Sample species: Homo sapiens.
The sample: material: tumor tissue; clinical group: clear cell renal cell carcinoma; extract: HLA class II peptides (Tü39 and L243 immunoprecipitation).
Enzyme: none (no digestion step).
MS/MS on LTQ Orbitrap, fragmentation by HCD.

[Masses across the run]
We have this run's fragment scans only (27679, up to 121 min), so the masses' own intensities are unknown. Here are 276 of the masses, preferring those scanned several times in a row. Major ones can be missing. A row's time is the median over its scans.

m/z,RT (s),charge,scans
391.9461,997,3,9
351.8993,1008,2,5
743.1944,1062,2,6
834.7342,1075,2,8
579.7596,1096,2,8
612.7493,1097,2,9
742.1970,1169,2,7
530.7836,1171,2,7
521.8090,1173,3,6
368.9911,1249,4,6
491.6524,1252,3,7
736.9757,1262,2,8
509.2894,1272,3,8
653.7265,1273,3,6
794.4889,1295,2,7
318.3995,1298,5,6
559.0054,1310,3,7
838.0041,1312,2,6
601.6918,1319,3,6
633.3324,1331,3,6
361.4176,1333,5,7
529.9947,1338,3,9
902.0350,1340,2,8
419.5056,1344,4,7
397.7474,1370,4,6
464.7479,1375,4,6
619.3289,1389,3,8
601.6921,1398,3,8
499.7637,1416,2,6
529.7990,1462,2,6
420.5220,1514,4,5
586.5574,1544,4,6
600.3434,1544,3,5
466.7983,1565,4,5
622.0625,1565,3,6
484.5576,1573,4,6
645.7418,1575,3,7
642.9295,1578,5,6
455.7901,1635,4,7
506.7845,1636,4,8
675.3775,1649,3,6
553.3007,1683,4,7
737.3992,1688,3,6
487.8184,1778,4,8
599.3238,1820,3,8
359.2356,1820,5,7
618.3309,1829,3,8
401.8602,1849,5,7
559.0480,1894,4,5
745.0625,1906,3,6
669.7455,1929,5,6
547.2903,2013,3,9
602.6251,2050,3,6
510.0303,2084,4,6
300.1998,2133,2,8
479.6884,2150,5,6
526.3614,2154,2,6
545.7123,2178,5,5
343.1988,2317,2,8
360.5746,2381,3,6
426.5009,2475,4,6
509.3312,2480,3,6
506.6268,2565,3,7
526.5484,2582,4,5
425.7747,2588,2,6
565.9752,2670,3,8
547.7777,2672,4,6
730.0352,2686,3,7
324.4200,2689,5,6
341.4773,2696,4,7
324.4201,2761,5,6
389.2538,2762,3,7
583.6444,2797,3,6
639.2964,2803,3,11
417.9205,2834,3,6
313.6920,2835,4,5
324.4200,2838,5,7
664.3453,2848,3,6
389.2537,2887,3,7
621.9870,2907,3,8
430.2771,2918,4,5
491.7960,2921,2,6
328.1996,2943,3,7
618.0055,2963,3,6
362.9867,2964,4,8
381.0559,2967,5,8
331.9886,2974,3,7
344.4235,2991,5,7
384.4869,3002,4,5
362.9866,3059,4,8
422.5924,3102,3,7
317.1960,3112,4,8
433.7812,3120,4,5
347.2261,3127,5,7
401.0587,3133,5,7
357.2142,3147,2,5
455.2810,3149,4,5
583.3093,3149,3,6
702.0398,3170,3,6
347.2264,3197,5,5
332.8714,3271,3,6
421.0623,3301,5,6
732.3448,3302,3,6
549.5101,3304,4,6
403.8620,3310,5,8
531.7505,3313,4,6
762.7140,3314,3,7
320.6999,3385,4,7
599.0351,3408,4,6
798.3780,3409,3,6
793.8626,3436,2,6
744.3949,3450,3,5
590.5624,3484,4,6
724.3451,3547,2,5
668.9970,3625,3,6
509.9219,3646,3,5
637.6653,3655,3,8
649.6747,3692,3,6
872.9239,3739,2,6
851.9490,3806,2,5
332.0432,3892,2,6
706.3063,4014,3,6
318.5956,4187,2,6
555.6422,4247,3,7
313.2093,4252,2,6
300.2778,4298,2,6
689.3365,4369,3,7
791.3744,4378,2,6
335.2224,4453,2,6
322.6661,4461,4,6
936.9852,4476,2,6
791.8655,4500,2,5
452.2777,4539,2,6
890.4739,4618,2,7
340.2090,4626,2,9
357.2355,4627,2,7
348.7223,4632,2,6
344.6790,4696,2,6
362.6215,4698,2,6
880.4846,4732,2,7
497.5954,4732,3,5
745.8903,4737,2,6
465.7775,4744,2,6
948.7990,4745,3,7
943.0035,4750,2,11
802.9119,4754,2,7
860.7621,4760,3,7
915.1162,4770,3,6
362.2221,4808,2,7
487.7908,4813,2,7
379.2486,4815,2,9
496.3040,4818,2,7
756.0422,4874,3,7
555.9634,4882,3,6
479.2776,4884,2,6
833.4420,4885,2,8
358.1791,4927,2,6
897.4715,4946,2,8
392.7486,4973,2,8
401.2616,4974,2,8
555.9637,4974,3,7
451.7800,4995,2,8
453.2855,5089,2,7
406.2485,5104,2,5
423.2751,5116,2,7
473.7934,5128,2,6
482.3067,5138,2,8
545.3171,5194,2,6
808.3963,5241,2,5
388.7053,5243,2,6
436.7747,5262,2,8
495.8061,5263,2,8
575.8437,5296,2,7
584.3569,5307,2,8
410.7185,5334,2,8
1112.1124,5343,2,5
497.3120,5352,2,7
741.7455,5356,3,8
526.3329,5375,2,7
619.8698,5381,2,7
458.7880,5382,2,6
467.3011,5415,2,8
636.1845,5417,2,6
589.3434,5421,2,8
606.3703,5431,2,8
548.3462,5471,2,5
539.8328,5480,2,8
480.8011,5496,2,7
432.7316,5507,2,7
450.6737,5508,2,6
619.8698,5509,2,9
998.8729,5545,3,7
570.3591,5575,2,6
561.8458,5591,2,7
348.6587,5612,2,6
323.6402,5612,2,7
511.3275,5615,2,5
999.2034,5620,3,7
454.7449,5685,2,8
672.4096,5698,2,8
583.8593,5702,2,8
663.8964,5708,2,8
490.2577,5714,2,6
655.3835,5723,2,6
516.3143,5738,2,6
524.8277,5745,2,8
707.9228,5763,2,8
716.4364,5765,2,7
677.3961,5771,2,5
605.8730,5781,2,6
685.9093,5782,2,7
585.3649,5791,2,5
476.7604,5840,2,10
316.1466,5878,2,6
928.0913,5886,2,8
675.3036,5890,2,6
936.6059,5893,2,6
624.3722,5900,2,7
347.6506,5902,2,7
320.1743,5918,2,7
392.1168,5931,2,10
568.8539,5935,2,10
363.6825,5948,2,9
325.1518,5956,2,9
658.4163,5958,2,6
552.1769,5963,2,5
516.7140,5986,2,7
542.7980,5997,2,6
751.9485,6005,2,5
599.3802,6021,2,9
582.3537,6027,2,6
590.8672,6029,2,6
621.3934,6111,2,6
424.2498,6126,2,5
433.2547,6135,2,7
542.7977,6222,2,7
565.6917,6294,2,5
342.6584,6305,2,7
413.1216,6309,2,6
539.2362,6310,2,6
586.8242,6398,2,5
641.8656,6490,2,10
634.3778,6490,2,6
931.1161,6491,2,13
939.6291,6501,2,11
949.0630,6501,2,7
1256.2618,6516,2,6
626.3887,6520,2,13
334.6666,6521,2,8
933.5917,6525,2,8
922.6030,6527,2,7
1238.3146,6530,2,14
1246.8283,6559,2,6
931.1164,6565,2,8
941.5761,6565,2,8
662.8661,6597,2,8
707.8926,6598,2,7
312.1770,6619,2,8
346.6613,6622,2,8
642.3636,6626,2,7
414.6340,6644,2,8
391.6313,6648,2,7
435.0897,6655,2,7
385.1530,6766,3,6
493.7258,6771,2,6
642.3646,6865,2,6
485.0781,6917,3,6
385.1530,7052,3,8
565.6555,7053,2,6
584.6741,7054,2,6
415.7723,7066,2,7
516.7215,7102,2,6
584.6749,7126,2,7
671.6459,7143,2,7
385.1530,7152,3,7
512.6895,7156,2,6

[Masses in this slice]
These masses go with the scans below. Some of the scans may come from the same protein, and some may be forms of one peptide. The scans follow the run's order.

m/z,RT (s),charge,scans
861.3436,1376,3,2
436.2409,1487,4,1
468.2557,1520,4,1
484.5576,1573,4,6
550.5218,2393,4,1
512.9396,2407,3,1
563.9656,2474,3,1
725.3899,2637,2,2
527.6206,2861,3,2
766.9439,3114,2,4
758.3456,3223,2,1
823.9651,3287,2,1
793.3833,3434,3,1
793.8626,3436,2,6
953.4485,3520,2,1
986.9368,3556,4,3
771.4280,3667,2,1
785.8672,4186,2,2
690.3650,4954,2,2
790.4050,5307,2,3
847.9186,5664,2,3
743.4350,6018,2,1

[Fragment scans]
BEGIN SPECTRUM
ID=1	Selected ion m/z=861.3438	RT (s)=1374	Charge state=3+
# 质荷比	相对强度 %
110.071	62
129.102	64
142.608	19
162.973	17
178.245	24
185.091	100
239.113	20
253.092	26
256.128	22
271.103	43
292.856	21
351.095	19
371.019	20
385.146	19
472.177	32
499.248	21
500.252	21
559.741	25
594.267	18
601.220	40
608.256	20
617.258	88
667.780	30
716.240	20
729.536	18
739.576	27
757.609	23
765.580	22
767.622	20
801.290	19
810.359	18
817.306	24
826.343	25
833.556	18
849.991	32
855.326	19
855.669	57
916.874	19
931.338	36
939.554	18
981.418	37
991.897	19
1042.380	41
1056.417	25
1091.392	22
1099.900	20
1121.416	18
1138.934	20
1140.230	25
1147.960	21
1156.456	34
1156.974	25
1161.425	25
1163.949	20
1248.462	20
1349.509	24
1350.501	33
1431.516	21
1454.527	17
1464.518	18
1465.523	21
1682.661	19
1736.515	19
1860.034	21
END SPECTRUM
Putative IDs:
* (+42.01)-AAAKDTHEDHDTSTENTDESNHD (0.99)
Protein: Ran-specific GTPase-activating protein (RANBP1, P43487)
Identified fragments:
271.103,y2
385.146,y3
472.177,y4
601.220,y5
716.240,y6
817.306,y7
931.338,y8
1161.425,y10
1248.462,y11
1349.509,y12
1464.518,y13
801.290,y14++
1042.380,y18++
1099.900,y19++
1163.949,y20++
185.091,b2
256.128,b3
499.248,b5
981.418,b9
559.741,b10++
617.258,b11++
667.780,b12++
826.343,b15++
1156.456,b21++
253.092,y2-H2O
1091.392,y19-NH3++
608.256,b11-H2O++
1147.960,b21-NH3++
855.326,p-H2O+++
855.669,p-NH3+++
239.113,int. TH
110.071,Imm-H
1350.501,y12 M+1
1465.523,y13 M+1

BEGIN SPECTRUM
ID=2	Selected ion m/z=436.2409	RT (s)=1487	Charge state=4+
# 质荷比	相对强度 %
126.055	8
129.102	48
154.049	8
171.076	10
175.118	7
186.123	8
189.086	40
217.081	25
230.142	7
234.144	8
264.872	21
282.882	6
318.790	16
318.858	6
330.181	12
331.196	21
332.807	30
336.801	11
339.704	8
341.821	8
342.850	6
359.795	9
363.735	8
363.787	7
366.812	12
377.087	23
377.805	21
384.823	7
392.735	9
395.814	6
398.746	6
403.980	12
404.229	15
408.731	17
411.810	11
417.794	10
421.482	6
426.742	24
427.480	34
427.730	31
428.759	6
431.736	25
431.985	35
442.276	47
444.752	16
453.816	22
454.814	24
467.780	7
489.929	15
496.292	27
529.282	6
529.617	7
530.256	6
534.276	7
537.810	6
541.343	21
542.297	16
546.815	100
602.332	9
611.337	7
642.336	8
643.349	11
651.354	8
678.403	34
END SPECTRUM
Putative IDs:
* EKLRRAAEEAERQR (0.90)
Protein: Hepatocyte growth factor-regulated tyrosine kinase substrate (HGS, O14964)
Identified fragments:
175.118,y1
230.142,y3++
330.181,y5++
530.256,y9++
403.980,y13++++
542.297,b9++
642.336,b11++
431.736,p-H2O++++
431.985,p-NH3++++
404.229,y13++++ M+1

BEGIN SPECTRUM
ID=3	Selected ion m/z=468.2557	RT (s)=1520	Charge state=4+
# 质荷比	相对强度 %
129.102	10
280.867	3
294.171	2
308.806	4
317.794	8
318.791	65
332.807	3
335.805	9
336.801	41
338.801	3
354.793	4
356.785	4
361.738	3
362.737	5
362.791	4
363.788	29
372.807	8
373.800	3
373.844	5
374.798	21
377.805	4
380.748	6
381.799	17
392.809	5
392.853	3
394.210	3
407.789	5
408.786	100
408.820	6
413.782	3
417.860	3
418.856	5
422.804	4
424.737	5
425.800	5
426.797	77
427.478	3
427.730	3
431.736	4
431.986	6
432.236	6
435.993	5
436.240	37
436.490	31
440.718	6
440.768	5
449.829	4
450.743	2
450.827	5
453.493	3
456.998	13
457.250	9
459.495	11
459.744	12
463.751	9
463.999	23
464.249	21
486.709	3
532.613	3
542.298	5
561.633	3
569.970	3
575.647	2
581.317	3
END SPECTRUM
Against scan 2, the neutral mass is about 128.06 Da heavier. Shared peaks include scan 2's b9++. Moved by the same mass, divided by the ion's charge: that scan's y3++ to 294.171 (y4++ here), y5++ to 394.210 (y6++ here), y13++++ to 435.993 (y14++++ here).
Putative IDs:
* EKLRRAAEEAERQRQ (0.60)
Protein: Hepatocyte growth factor-regulated tyrosine kinase substrate (HGS, O14964), if the peptide is right
Identified fragments:
294.171,y4++
394.210,y6++
435.993,y14++++
542.298,b9++
463.751,p-H2O++++
463.999,p-NH3++++
464.249,p-NH3++++ M+1

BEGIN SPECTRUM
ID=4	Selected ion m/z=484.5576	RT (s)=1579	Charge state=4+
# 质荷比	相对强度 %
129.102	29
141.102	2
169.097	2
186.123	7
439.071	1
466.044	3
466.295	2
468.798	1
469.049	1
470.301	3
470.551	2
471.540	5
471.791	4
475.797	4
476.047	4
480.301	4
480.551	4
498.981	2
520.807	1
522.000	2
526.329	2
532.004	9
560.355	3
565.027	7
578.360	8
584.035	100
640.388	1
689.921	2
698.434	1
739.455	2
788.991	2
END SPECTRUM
Putative IDs:
* GKGVVVVIKRRSGQRKPA (0.90)
Protein: Large ribosomal subunit protein eL28 (RPL28, P46779)
Identified fragments:
698.434,y12++
498.981,y13+++
532.004,y14+++
565.027,y15+++
584.035,y16+++
470.301,y17++++
186.123,b2
640.388,y11-NH3++
689.921,y12-NH3++
739.455,y13-NH3++
788.991,y14-NH3++
169.097,b2-NH3
480.301,p-NH3++++
470.551,y17++++ M+1
480.551,p-NH3++++ M+1

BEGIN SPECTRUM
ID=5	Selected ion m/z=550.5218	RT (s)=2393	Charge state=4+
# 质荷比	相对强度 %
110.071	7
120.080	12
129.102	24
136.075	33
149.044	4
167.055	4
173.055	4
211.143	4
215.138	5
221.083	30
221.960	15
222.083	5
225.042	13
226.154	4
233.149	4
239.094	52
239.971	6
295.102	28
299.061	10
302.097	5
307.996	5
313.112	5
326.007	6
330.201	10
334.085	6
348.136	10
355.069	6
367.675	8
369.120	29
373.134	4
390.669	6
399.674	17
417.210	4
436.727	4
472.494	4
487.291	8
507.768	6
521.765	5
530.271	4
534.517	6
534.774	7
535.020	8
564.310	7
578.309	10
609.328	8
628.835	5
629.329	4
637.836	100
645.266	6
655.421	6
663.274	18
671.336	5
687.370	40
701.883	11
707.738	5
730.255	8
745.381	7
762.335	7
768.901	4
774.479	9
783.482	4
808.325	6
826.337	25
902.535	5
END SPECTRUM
Putative IDs:
* M(+15.99)GQKDSYVGDEAQSKRGILT (0.90)
Protein: Actin, cytoplasmic 2 (ACTG1, P63261) (or a close relative)
Identified fragments:
233.149,y2
774.479,y7
902.535,y8
487.291,y9++
609.328,y11++
637.836,y12++
687.370,y13++
768.901,y14++
663.274,b6
826.337,b7
215.138,y2-H2O
628.835,y12-H2O++
629.329,y12-NH3++
645.266,b6-H2O
762.335,b7-CH4SO
808.325,b7-H2O
534.517,p-CH4SO++++
302.097,int. GDE
373.134,int. GDEA
136.075,Imm-Y

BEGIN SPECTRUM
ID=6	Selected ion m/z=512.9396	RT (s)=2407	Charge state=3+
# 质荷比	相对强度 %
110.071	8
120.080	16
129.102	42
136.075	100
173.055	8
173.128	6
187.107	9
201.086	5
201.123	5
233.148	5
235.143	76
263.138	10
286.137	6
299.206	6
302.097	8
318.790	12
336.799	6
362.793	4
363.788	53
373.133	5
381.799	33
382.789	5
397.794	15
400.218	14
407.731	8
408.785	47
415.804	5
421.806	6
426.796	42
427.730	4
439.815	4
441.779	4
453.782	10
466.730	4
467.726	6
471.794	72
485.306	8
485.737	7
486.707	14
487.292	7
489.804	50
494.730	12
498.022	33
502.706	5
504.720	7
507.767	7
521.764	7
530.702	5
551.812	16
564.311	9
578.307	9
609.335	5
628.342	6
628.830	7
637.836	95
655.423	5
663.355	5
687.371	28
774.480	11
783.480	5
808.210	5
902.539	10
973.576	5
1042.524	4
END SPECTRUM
Relative to scan 5, this peptide measures about 662.26 Da lighter. The peaks in common include that scan's y2, y7, y8, y9++, y12++ and y13++.
Putative IDs:
* YVGDEAQSKRGILT (0.99)
Protein: Actin, cytoplasmic 2 (ACTG1, P63261) (or a close relative)
Identified fragments:
233.148,y2
774.480,y7
902.539,y8
973.576,y9
487.292,y9++
551.812,y10++
637.836,y12++
687.371,y13++
263.138,b2
628.830,y12-H2O++
235.143,a2
302.097,int. GDE
373.133,int. GDEA
136.075,Imm-Y

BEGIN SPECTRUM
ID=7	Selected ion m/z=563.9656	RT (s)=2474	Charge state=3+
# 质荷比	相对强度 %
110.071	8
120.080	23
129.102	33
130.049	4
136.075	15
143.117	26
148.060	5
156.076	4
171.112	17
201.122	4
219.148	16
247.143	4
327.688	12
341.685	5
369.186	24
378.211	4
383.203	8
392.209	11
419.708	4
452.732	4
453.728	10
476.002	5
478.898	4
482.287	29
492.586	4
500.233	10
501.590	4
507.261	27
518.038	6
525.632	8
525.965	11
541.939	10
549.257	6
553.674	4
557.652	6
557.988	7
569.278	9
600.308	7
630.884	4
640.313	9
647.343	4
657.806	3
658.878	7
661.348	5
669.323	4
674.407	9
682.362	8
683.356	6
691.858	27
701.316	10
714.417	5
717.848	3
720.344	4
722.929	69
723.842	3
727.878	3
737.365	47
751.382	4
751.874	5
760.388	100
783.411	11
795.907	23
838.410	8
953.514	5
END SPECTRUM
Putative IDs:
* VAPERWITPAQREH (0.99)
Protein: Collagen alpha-1(XV) chain (COL15A1, P39059)
Identified fragments:
156.076,y1
569.278,y4
640.313,y5
737.365,y6
369.186,y6++
838.410,y7
419.708,y7++
647.343,y10++
760.388,y12++
507.261,y12+++
795.907,y13++
171.112,b2
953.514,b8
720.344,y6-NH3
751.382,y12-H2O++
751.874,y12-NH3++
143.117,a2
383.203,int. PER
682.362,int. PERWI
783.411,int. PERWIT
110.071,Imm-H

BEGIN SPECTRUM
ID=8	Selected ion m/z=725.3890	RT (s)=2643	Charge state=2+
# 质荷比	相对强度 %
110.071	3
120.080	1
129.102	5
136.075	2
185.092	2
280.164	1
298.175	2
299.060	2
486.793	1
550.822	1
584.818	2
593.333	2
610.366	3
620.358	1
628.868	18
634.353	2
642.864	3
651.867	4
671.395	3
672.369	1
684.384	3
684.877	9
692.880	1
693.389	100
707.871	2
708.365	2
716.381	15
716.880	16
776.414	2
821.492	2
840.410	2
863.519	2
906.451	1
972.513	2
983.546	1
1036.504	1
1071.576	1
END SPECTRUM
Putative IDs:
* PSIVGRPRHQGVM(+15.99) (0.99)
Protein: Actin, cytoplasmic 2 (ACTG1, P63261) (or a close relative)
Identified fragments:
840.410,y7
185.092,b2
298.175,b3
610.366,b6
863.519,b8
593.333,b11++
642.864,b12++
776.414,y7-CH4SO
1036.504,y9-NH3
280.164,b3-H2O
983.546,b9-NH3
584.818,b11-NH3++
634.353,b12-NH3++
693.389,p-CH4SO++
716.381,p-H2O++
716.880,p-NH3++
110.071,Imm-H

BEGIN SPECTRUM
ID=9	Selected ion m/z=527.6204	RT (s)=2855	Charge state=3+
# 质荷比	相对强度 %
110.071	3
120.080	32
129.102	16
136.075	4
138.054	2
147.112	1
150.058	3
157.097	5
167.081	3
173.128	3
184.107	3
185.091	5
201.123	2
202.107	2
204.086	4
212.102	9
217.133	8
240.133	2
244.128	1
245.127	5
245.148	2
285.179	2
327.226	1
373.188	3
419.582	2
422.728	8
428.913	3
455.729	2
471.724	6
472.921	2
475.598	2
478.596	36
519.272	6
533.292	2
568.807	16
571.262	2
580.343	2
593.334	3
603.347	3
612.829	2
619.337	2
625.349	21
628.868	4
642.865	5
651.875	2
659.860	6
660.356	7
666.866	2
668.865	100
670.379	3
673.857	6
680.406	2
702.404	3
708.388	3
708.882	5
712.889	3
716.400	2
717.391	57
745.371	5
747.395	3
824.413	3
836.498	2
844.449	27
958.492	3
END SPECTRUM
Putative IDs:
* FPSIVGRPRHQGVM (0.99)
Protein: Actin, cytoplasmic 2 (ACTG1, P63261) (or a close relative)
Identified fragments:
150.058,y1
571.262,y5
824.413,y7
519.272,y9++
568.807,y10++
625.349,y11++
668.865,y12++
717.391,y13++
478.596,y13+++
245.127,b2
666.866,b12++
716.400,b13++
659.860,y12-H2O++
660.356,y12-NH3++
708.388,y13-H2O++
708.882,y13-NH3++
217.133,a2
129.102,int. VG-CO
157.097,int. VG
167.081,int. PS-H2O
173.128,int. SI-CO
185.091,int. PS
201.123,int. SI
110.071,Imm-H
120.080,Imm-F

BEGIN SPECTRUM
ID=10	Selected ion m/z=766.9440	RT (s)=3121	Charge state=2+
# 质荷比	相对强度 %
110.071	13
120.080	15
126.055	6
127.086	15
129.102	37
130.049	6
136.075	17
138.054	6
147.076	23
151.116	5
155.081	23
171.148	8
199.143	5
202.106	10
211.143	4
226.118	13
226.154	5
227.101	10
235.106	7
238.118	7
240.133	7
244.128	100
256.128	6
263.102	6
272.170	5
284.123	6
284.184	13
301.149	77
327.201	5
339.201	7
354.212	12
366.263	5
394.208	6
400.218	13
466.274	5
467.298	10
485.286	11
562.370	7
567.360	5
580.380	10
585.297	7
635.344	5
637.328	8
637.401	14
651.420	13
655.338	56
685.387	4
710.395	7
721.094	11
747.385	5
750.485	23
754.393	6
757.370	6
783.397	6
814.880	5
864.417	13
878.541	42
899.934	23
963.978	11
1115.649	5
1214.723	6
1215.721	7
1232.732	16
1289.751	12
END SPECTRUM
Putative IDs:
* IPQKIAVQPGTVGPQ (0.99)
Protein: Collagen alpha-2(IV) chain (COL4A2, P08572)
Identified fragments:
147.076,y1
244.128,y2
301.149,y3
400.218,y4
655.338,y7
783.397,y8
710.395,y14++
211.143,b2
339.201,b3
467.298,b4
580.380,b5
651.420,b6
750.485,b7
878.541,b8
1232.732,b12
1289.751,b13
130.049,y1-NH3
226.118,y2-H2O
227.101,y2-NH3
284.123,y3-NH3
637.328,y7-H2O
562.370,b5-H2O
1115.649,b11-H2O
1214.723,b12-H2O
685.387,b14-NH3++
127.086,int. PG-CO
155.081,int. PG
238.118,int. PGT-H2O
256.128,int. PGT
354.212,int. PQK
637.401,int. PQKIAV
1215.721,b12-H2O M+1

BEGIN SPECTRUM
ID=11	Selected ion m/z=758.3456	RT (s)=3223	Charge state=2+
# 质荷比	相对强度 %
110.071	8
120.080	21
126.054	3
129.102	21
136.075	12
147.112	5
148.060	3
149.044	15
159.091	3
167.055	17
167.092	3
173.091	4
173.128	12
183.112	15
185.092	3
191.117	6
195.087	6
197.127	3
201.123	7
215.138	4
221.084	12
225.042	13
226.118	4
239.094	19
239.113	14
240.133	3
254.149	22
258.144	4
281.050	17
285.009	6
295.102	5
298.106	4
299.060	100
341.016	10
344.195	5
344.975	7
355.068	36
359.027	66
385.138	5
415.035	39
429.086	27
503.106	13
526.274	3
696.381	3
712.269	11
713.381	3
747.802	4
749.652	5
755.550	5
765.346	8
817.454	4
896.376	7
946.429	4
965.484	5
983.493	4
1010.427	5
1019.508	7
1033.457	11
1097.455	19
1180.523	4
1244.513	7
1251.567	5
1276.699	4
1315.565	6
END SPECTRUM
Putative IDs:
* VTAFSNMDDM(+15.99)LQK (0.95)
Protein: Collagen alpha-1(XV) chain (COL15A1, P39059)
Identified fragments:
147.112,y1
765.346,y6
896.376,y7
1010.427,y8
1097.455,y9
1244.513,y10
1315.565,y11
201.123,b2
129.102,y1-H2O
258.144,y2-NH3
946.429,y8-CH4SO
1033.457,y9-CH4SO
1180.523,y10-CH4SO
1251.567,y11-CH4SO
183.112,b2-H2O
254.149,b3-H2O
173.128,a2
120.080,Imm-F

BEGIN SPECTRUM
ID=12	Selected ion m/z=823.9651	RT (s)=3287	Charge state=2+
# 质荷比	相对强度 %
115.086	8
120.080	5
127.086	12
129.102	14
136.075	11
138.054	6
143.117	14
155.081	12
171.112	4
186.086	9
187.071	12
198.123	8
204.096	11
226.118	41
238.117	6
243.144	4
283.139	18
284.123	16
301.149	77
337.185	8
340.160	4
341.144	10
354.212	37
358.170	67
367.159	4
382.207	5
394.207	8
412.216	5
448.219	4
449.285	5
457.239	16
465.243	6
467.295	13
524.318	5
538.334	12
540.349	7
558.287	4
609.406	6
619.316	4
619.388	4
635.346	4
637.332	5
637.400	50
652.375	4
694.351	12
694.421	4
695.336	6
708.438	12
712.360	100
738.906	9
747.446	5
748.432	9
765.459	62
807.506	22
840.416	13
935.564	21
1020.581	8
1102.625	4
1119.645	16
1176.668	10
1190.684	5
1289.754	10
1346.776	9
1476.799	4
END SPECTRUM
Putative IDs:
* GIPQKIAVQPGTVGPQG (0.99)
Protein: Collagen alpha-2(IV) chain (COL4A2, P08572)
Identified fragments:
204.096,y2
301.149,y3
358.170,y4
457.239,y5
558.287,y6
712.360,y8
840.416,y9
1476.799,y15
738.906,y15++
171.112,b2
524.318,b5
637.400,b6
708.438,b7
807.506,b8
935.564,b9
1190.684,b12
1289.754,b13
1346.776,b14
186.086,y2-H2O
187.071,y2-NH3
283.139,y3-H2O
284.123,y3-NH3
340.160,y4-H2O
341.144,y4-NH3
694.351,y8-H2O
695.336,y8-NH3
619.388,b6-H2O
143.117,a2
609.406,a6
127.086,int. PG-CO
155.081,int. PG
198.123,int. PQ-CO
226.118,int. PQ
354.212,int. PQK
382.207,int. VQPG
412.216,int. PGTVG
467.295,int. IPQK
538.334,int. PQKIA

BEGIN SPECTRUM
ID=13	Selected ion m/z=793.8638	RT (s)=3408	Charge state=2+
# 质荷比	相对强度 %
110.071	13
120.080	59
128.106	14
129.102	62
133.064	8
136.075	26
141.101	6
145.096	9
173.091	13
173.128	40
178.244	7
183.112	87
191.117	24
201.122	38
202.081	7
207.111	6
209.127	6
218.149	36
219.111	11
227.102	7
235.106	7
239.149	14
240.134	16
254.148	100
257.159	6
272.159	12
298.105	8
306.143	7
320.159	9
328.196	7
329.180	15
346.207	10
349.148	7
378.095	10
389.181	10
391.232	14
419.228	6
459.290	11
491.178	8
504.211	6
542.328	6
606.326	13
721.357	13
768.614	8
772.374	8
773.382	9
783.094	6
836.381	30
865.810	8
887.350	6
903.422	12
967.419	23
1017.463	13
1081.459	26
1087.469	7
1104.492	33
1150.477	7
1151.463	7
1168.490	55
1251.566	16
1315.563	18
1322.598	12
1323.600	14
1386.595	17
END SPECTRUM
Relative to scan 11, the neutral mass is about 71.04 Da heavier. Recurring here: scan 11's b2. Shifted by that mass: that scan's y1 to 218.149 (y2 here), y6 to 836.381 (y7 here), y7 to 967.419 (y8 here), y8 to 1081.459 (y9 here), y9 to 1168.490 (y10 here).
Putative IDs:
* VTAFSNMDDM(+15.99)LQKA (0.99)
Protein: Collagen alpha-1(XV) chain (COL15A1, P39059)
Identified fragments:
218.149,y2
346.207,y3
459.290,y4
606.326,y5
721.357,y6
836.381,y7
967.419,y8
1081.459,y9
1168.490,y10
1315.563,y11
1386.595,y12
201.122,b2
272.159,b3
419.228,b4
328.196,y3-H2O
329.180,y3-NH3
542.328,y5-CH4SO
903.422,y8-CH4SO
1017.463,y9-CH4SO
1104.492,y10-CH4SO
1150.477,y10-H2O
1151.463,y10-NH3
1251.566,y11-CH4SO
1322.598,y12-CH4SO
183.112,b2-H2O
254.148,b3-H2O
173.128,a2
391.232,a4
145.096,int. TA-CO
173.091,int. TA
191.117,int. AF-CO
202.081,int. SN
207.111,int. FS-CO
219.111,int. AF
235.106,int. FS
257.159,int. QK
306.143,int. AFS
320.159,int. TAF
349.148,int. FSN
378.095,int. DDM(+15.99)
389.181,int. M(+15.99)LQ
491.178,int. DDM(+15.99)L
504.211,int. DM(+15.99)LQ
120.080,Imm-F
1323.600,y12-CH4SO M+1

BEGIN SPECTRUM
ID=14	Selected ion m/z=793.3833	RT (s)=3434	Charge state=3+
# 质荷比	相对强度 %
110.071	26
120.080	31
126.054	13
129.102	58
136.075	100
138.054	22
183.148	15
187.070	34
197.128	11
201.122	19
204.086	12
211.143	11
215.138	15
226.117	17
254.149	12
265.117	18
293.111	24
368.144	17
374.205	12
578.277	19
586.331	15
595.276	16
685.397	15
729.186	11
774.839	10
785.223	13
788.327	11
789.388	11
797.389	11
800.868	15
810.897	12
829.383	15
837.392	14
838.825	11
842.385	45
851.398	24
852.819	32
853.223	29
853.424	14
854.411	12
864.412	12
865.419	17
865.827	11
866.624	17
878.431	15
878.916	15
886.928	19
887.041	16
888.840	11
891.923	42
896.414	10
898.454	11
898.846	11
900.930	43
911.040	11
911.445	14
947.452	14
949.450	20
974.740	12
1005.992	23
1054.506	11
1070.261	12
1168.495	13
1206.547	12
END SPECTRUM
Putative IDs:
* GRTTGIVM(+15.99)DSGDGVTHTVPIYEG (0.90)
Protein: Actin, cytoplasmic 2 (ACTG1, P63261) (or a close relative)
Identified fragments:
368.144,y3
578.277,y5
586.331,b6
685.397,b7
947.452,b9
1206.547,b12
800.868,b16++
851.398,b17++
900.930,b18++
949.450,b19++
1005.992,b20++
187.070,y2-H2O
842.385,b17-H2O++
891.923,b18-H2O++
374.205,int. PIY
110.071,Imm-H
136.075,Imm-Y

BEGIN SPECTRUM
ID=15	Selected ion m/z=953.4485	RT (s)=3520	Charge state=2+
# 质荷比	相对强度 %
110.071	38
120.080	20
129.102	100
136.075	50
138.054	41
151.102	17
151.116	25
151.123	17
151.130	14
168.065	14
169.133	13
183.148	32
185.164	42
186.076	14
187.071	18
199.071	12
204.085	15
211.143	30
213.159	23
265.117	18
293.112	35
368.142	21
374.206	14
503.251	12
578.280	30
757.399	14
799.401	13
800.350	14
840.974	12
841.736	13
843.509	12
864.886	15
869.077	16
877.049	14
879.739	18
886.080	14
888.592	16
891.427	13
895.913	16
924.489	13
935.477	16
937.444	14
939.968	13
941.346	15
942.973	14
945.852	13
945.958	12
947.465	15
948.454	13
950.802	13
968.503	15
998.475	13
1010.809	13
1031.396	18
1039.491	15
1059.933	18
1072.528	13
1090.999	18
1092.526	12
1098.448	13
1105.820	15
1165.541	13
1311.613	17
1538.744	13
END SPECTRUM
Putative IDs:
* IVM(+15.99)DSGDGVTHTVPIYEG (0.60)
Protein: Actin, cytoplasmic 2 (ACTG1, P63261) (or a close relative), if the peptide is right
Identified fragments:
368.142,y3
578.280,y5
213.159,b2
1538.744,b15
187.071,y2-H2O
998.475,y9-H2O
1165.541,b12-CH4SO
185.164,a2
374.206,int. PIY
503.251,int. PIYE
110.071,Imm-H
136.075,Imm-Y

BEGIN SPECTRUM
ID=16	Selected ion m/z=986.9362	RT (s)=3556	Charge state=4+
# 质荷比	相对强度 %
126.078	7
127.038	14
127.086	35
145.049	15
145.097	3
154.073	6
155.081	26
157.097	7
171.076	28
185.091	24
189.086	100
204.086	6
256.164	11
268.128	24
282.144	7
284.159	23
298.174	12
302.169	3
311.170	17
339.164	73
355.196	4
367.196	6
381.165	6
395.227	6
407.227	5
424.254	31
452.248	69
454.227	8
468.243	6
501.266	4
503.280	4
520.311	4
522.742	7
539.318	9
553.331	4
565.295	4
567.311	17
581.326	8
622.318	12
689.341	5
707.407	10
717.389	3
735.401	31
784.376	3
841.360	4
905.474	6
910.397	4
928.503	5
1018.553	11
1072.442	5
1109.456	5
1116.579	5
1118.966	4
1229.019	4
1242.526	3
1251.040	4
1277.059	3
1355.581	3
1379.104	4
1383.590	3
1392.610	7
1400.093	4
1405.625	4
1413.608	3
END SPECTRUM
Putative IDs: unassigned

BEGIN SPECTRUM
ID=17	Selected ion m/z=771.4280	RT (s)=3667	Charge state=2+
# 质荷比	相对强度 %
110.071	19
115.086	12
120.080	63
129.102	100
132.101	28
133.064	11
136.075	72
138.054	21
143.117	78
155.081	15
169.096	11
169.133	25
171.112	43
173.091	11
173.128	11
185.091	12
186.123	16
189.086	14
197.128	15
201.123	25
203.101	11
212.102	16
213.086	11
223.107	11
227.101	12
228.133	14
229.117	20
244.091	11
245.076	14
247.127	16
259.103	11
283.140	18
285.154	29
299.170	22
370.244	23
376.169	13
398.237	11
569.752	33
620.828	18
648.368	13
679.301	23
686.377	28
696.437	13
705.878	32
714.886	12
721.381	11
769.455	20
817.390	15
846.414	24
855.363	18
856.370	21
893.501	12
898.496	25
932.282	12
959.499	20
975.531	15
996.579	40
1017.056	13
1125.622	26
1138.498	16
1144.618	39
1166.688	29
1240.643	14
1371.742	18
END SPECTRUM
Putative IDs:
* AVGGLGKLGKDAVEDL (0.99)
Protein: Dermcidin (DCD, P81605), a common contaminant
Identified fragments:
132.101,y1
247.127,y2
376.169,y3
846.414,y8
959.499,y9
1144.618,y11
1371.742,y14
686.377,y14++
171.112,b2
228.133,b3
285.154,b4
398.237,b5
696.437,b8
996.579,b11
1166.688,b13
648.368,b14++
705.878,b15++
229.117,y2-H2O
143.117,a2
370.244,a5

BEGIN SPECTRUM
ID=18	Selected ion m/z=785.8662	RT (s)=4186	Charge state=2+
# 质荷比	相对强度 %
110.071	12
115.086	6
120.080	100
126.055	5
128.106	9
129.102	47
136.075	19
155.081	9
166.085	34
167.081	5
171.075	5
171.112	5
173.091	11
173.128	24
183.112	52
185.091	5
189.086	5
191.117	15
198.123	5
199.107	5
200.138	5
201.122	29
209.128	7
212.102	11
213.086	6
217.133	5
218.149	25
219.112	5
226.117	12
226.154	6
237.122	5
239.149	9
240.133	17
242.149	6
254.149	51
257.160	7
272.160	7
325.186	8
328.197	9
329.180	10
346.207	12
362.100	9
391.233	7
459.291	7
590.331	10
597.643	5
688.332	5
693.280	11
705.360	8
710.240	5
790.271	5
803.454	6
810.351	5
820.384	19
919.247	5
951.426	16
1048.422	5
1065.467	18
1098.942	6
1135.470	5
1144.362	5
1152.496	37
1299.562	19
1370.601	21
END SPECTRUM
Against scan 13, the neutral mass is about 16.00 Da lighter. The peaks in common include that scan's b2, b3, y2, y3 and y4. Moved by the same mass: that scan's y5 to 590.331, y6 to 705.360, y7 to 820.384, y8 to 951.426, y9 to 1065.467.
Putative IDs:
* VTAFSNMDDMLQKA (0.99)
Protein: Collagen alpha-1(XV) chain (COL15A1, P39059)
Identified fragments:
218.149,y2
346.207,y3
459.291,y4
590.331,y5
705.360,y6
820.384,y7
951.426,y8
1065.467,y9
1152.496,y10
1299.562,y11
1370.601,y12
201.122,b2
272.160,b3
200.138,y2-H2O
328.197,y3-H2O
329.180,y3-NH3
688.332,y6-NH3
1135.470,y10-NH3
183.112,b2-H2O
254.149,b3-H2O
173.128,a2
155.081,int. TA-H2O
173.091,int. TA
191.117,int. AF-CO
219.112,int. AF
242.149,int. LQ
257.160,int. QK
362.100,int. MDD
120.080,Imm-F

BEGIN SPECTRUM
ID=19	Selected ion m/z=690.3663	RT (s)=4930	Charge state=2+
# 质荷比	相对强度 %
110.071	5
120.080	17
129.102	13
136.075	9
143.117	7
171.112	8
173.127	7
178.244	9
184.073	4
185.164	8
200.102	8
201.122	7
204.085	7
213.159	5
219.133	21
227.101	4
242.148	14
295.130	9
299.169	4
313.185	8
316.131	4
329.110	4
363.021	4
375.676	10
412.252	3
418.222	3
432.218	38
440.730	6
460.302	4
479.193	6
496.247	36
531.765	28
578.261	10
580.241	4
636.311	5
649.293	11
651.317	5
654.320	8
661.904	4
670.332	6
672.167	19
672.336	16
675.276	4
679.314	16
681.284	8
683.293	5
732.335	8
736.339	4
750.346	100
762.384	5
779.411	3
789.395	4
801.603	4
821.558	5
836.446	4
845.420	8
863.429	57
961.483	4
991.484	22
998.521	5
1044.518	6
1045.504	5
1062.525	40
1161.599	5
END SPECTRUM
Putative IDs:
* TPAM(+15.99)YVAIQAVLS (0.95)
Protein: Actin, cytoplasmic 2 (ACTG1, P63261) (or a close relative)
Identified fragments:
219.133,y2
580.241,b5
679.314,b6
750.346,b7
863.429,b8
991.484,b9
1062.525,b10
1161.599,b11
201.122,y2-H2O
732.335,b7-H2O
845.420,b8-H2O
998.521,b10-CH4SO
1044.518,b10-H2O
1045.504,b10-NH3
171.112,a2
242.148,a3
651.317,a6
185.164,int. VL-CO
200.102,int. QA
213.159,int. VL
299.169,int. QAV
313.185,int. AIQ
316.131,int. PAM(+15.99)
412.252,int. VAIQ
479.193,int. PAM(+15.99)Y
578.261,int. PAM(+15.99)YV
136.075,Imm-Y

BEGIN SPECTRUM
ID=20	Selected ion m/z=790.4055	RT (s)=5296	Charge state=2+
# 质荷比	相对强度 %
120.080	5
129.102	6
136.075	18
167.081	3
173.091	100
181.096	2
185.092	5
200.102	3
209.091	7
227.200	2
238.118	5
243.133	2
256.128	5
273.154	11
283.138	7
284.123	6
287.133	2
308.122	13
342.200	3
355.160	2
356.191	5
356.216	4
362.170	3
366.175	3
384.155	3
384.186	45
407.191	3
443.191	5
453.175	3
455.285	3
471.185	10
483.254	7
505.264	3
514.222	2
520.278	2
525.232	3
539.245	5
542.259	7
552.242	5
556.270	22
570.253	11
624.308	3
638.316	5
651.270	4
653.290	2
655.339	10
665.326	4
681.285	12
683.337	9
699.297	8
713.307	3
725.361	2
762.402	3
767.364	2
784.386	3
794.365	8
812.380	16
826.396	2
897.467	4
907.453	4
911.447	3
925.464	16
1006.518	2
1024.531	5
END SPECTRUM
Putative IDs:
* SGYYVLELVPSAQPG (0.99)
Protein: von Willebrand factor A domain-containing protein 1 (VWA1, Q6PCB0)
Identified fragments:
173.091,y2
556.270,y6
655.339,y7
897.467,y9
308.122,b3
471.185,b4
570.253,b5
683.337,b6
812.380,b7
925.464,b8
1024.531,b9
283.138,y3-H2O
284.123,y3-NH3
355.160,y4-NH3
539.245,y6-NH3
638.316,y7-NH3
453.175,b4-H2O
552.242,b5-H2O
665.326,b6-H2O
794.365,b7-H2O
907.453,b8-H2O
1006.518,b9-H2O
443.191,a4
542.259,a5
784.386,a7
167.081,int. PS-H2O
185.092,int. PS
200.102,int. AQ
238.118,int. PSA-H2O
243.133,int. LE
256.128,int. PSA
287.133,int. SAQ
342.200,int. VLE
356.216,int. LEL
384.155,int. GYY
384.186,int. PSAQ
455.285,int. VLEL
505.264,int. YVLE
136.075,Imm-Y

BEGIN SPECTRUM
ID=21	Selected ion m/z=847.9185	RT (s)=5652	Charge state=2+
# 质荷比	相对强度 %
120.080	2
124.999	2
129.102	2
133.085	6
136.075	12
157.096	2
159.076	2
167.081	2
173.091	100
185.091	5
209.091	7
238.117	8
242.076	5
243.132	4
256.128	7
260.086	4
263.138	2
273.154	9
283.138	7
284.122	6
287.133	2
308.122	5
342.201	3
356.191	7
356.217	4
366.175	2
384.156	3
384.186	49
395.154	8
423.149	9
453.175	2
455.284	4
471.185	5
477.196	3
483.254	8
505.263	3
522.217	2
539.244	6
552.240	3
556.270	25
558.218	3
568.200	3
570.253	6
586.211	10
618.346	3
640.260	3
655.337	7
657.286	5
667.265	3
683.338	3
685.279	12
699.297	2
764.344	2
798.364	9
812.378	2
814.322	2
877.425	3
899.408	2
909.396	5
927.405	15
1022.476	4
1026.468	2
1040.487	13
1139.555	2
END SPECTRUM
Relative to scan 20, the neutral mass is about 115.03 Da heavier. Shared peaks include that scan's y2, y6 and y7. Moved by the same mass: scan 20's b3 to 423.149 (b4 here), b4 to 586.211 (b5 here), b5 to 685.279 (b6 here), b6 to 798.364 (b7 here), b7 to 927.405 (b8 here).
Putative IDs:
* DSGYYVLELVPSAQPG (0.99)
Protein: von Willebrand factor A domain-containing protein 1 (VWA1, Q6PCB0)
Identified fragments:
173.091,y2
556.270,y6
655.337,y7
260.086,b3
423.149,b4
586.211,b5
685.279,b6
798.364,b7
927.405,b8
1040.487,b9
1139.555,b10
283.138,y3-H2O
284.122,y3-NH3
539.244,y6-NH3
242.076,b3-H2O
568.200,b5-H2O
667.265,b6-H2O
909.396,b8-H2O
1022.476,b9-H2O
395.154,a4
558.218,a5
657.286,a6
899.408,a8
157.096,int. PS-CO
159.076,int. SA
167.081,int. PS-H2O
185.091,int. PS
238.117,int. PSA-H2O
243.132,int. LE
256.128,int. PSA
263.138,int. YV
287.133,int. SAQ
308.122,int. SGY
342.201,int. VLE
356.217,int. LEL
384.156,int. GYY
384.186,int. PSAQ
455.284,int. VLEL
471.185,int. SGYY
505.263,int. YVLE
136.075,Imm-Y

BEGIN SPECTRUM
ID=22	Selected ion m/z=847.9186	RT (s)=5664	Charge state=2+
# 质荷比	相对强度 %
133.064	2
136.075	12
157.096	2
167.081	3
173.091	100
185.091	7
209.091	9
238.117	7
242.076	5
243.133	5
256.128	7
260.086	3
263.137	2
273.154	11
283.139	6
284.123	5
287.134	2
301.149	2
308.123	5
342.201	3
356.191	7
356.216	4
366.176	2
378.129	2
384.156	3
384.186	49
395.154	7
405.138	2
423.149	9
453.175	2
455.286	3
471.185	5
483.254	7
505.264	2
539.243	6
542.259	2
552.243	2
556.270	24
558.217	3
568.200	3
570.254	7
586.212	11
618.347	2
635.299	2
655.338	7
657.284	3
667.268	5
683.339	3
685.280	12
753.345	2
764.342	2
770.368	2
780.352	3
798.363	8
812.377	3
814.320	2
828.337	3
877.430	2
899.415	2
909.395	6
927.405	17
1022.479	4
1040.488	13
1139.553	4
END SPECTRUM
Same precursor as scan 21 and at about the same time. Recurring here: scan 21's b6, b7, b8, b9, b10, y2, y6 and y7.
Putative IDs:
* DSGYYVLELVPSAQPG (0.99)
Protein: von Willebrand factor A domain-containing protein 1 (VWA1, Q6PCB0)
Identified fragments:
173.091,y2
301.149,y3
556.270,y6
655.338,y7
260.086,b3
423.149,b4
586.212,b5
685.280,b6
798.363,b7
927.405,b8
1040.488,b9
1139.553,b10
283.139,y3-H2O
284.123,y3-NH3
539.243,y6-NH3
242.076,b3-H2O
405.138,b4-H2O
568.200,b5-H2O
667.268,b6-H2O
780.352,b7-H2O
909.395,b8-H2O
1022.479,b9-H2O
395.154,a4
558.217,a5
657.284,a6
770.368,a7
899.415,a8
157.096,int. PS-CO
167.081,int. PS-H2O
185.091,int. PS
238.117,int. PSA-H2O
243.133,int. LE
256.128,int. PSA
263.137,int. YV
287.134,int. SAQ
308.123,int. SGY
342.201,int. VLE
356.216,int. LEL
384.156,int. GYY
384.186,int. PSAQ
455.286,int. VLEL
471.185,int. SGYY
505.264,int. YVLE
136.075,Imm-Y

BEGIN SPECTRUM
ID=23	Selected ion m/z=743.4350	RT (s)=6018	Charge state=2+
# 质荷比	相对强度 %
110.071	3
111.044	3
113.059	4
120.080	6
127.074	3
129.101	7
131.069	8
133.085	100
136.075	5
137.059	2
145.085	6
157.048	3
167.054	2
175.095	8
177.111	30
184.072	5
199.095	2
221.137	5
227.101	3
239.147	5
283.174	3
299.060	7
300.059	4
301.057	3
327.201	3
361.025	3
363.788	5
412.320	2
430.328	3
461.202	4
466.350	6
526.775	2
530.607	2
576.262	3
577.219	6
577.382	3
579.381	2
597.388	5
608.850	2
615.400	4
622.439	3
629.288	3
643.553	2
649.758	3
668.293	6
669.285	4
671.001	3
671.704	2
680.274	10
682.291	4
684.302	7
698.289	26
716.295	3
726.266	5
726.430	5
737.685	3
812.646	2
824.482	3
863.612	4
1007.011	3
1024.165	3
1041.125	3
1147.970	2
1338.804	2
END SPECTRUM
Putative IDs: no reliable match

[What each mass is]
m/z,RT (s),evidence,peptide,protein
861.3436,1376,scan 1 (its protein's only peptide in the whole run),(+42.01)-AAAKDTHEDHDTSTENTDESNHD,RANBP1 (rests on one peptide)
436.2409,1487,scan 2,EKLRRAAEEAERQR,HGS
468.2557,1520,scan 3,EKLRRAAEEAERQRQ (uncertain),"HGS, if the peptide is right"
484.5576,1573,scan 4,GKGVVVVIKRRSGQRKPA,RPL28
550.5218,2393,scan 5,M(+15.99)GQKDSYVGDEAQSKRGILT,ACTG1 (or a close relative)
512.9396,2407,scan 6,YVGDEAQSKRGILT,ACTG1 (or a close relative)
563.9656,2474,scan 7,VAPERWITPAQREH,COL15A1
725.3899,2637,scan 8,PSIVGRPRHQGVM(+15.99),ACTG1 (or a close relative)
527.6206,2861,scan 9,FPSIVGRPRHQGVM,ACTG1 (or a close relative)
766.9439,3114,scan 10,IPQKIAVQPGTVGPQ,COL4A2
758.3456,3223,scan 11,VTAFSNMDDM(+15.99)LQK,COL15A1
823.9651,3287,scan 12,GIPQKIAVQPGTVGPQG,COL4A2
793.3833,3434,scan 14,GRTTGIVM(+15.99)DSGDGVTHTVPIYEG,ACTG1 (or a close relative)
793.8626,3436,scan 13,VTAFSNMDDM(+15.99)LQKA,COL15A1
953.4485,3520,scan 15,IVM(+15.99)DSGDGVTHTVPIYEG (uncertain),"ACTG1 (or a close relative), if the peptide is right"
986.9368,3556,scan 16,not assigned,-
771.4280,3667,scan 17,AVGGLGKLGKDAVEDL,"DCD, a contaminant"
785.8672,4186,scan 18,VTAFSNMDDMLQKA,COL15A1
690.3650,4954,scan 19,TPAM(+15.99)YVAIQAVLS,ACTG1 (or a close relative)
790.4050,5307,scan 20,SGYYVLELVPSAQPG,VWA1
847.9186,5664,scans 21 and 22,DSGYYVLELVPSAQPG,VWA1
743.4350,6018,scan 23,not assigned,-

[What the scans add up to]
- Scans 5, 6, 8, 9, 14 and 19: 6 peptides of Actin, cytoplasmic 2 (ACTG1, P63261). These scans cover residues 31-44, 47-66, 129-141 and 146-168 of its 375 residues. Each could also come from a close relative. Scan 15 may belong here too.
- Scans 7, 11, 13 and 18: 3 peptides of Collagen alpha-1(XV) chain (COL15A1, P39059). These scans cover residues 541-554 and 1135-1148 of its 1388 residues.
- Scans 10 and 12: 2 peptides of Collagen alpha-2(IV) chain (COL4A2, P08572). These scans cover residues 1392-1408 of its 1712 residues.
- Scans 20, 21 and 22: 2 peptides of von Willebrand factor A domain-containing protein 1 (VWA1, Q6PCB0). These scans cover residues 239-254 of its 445 residues.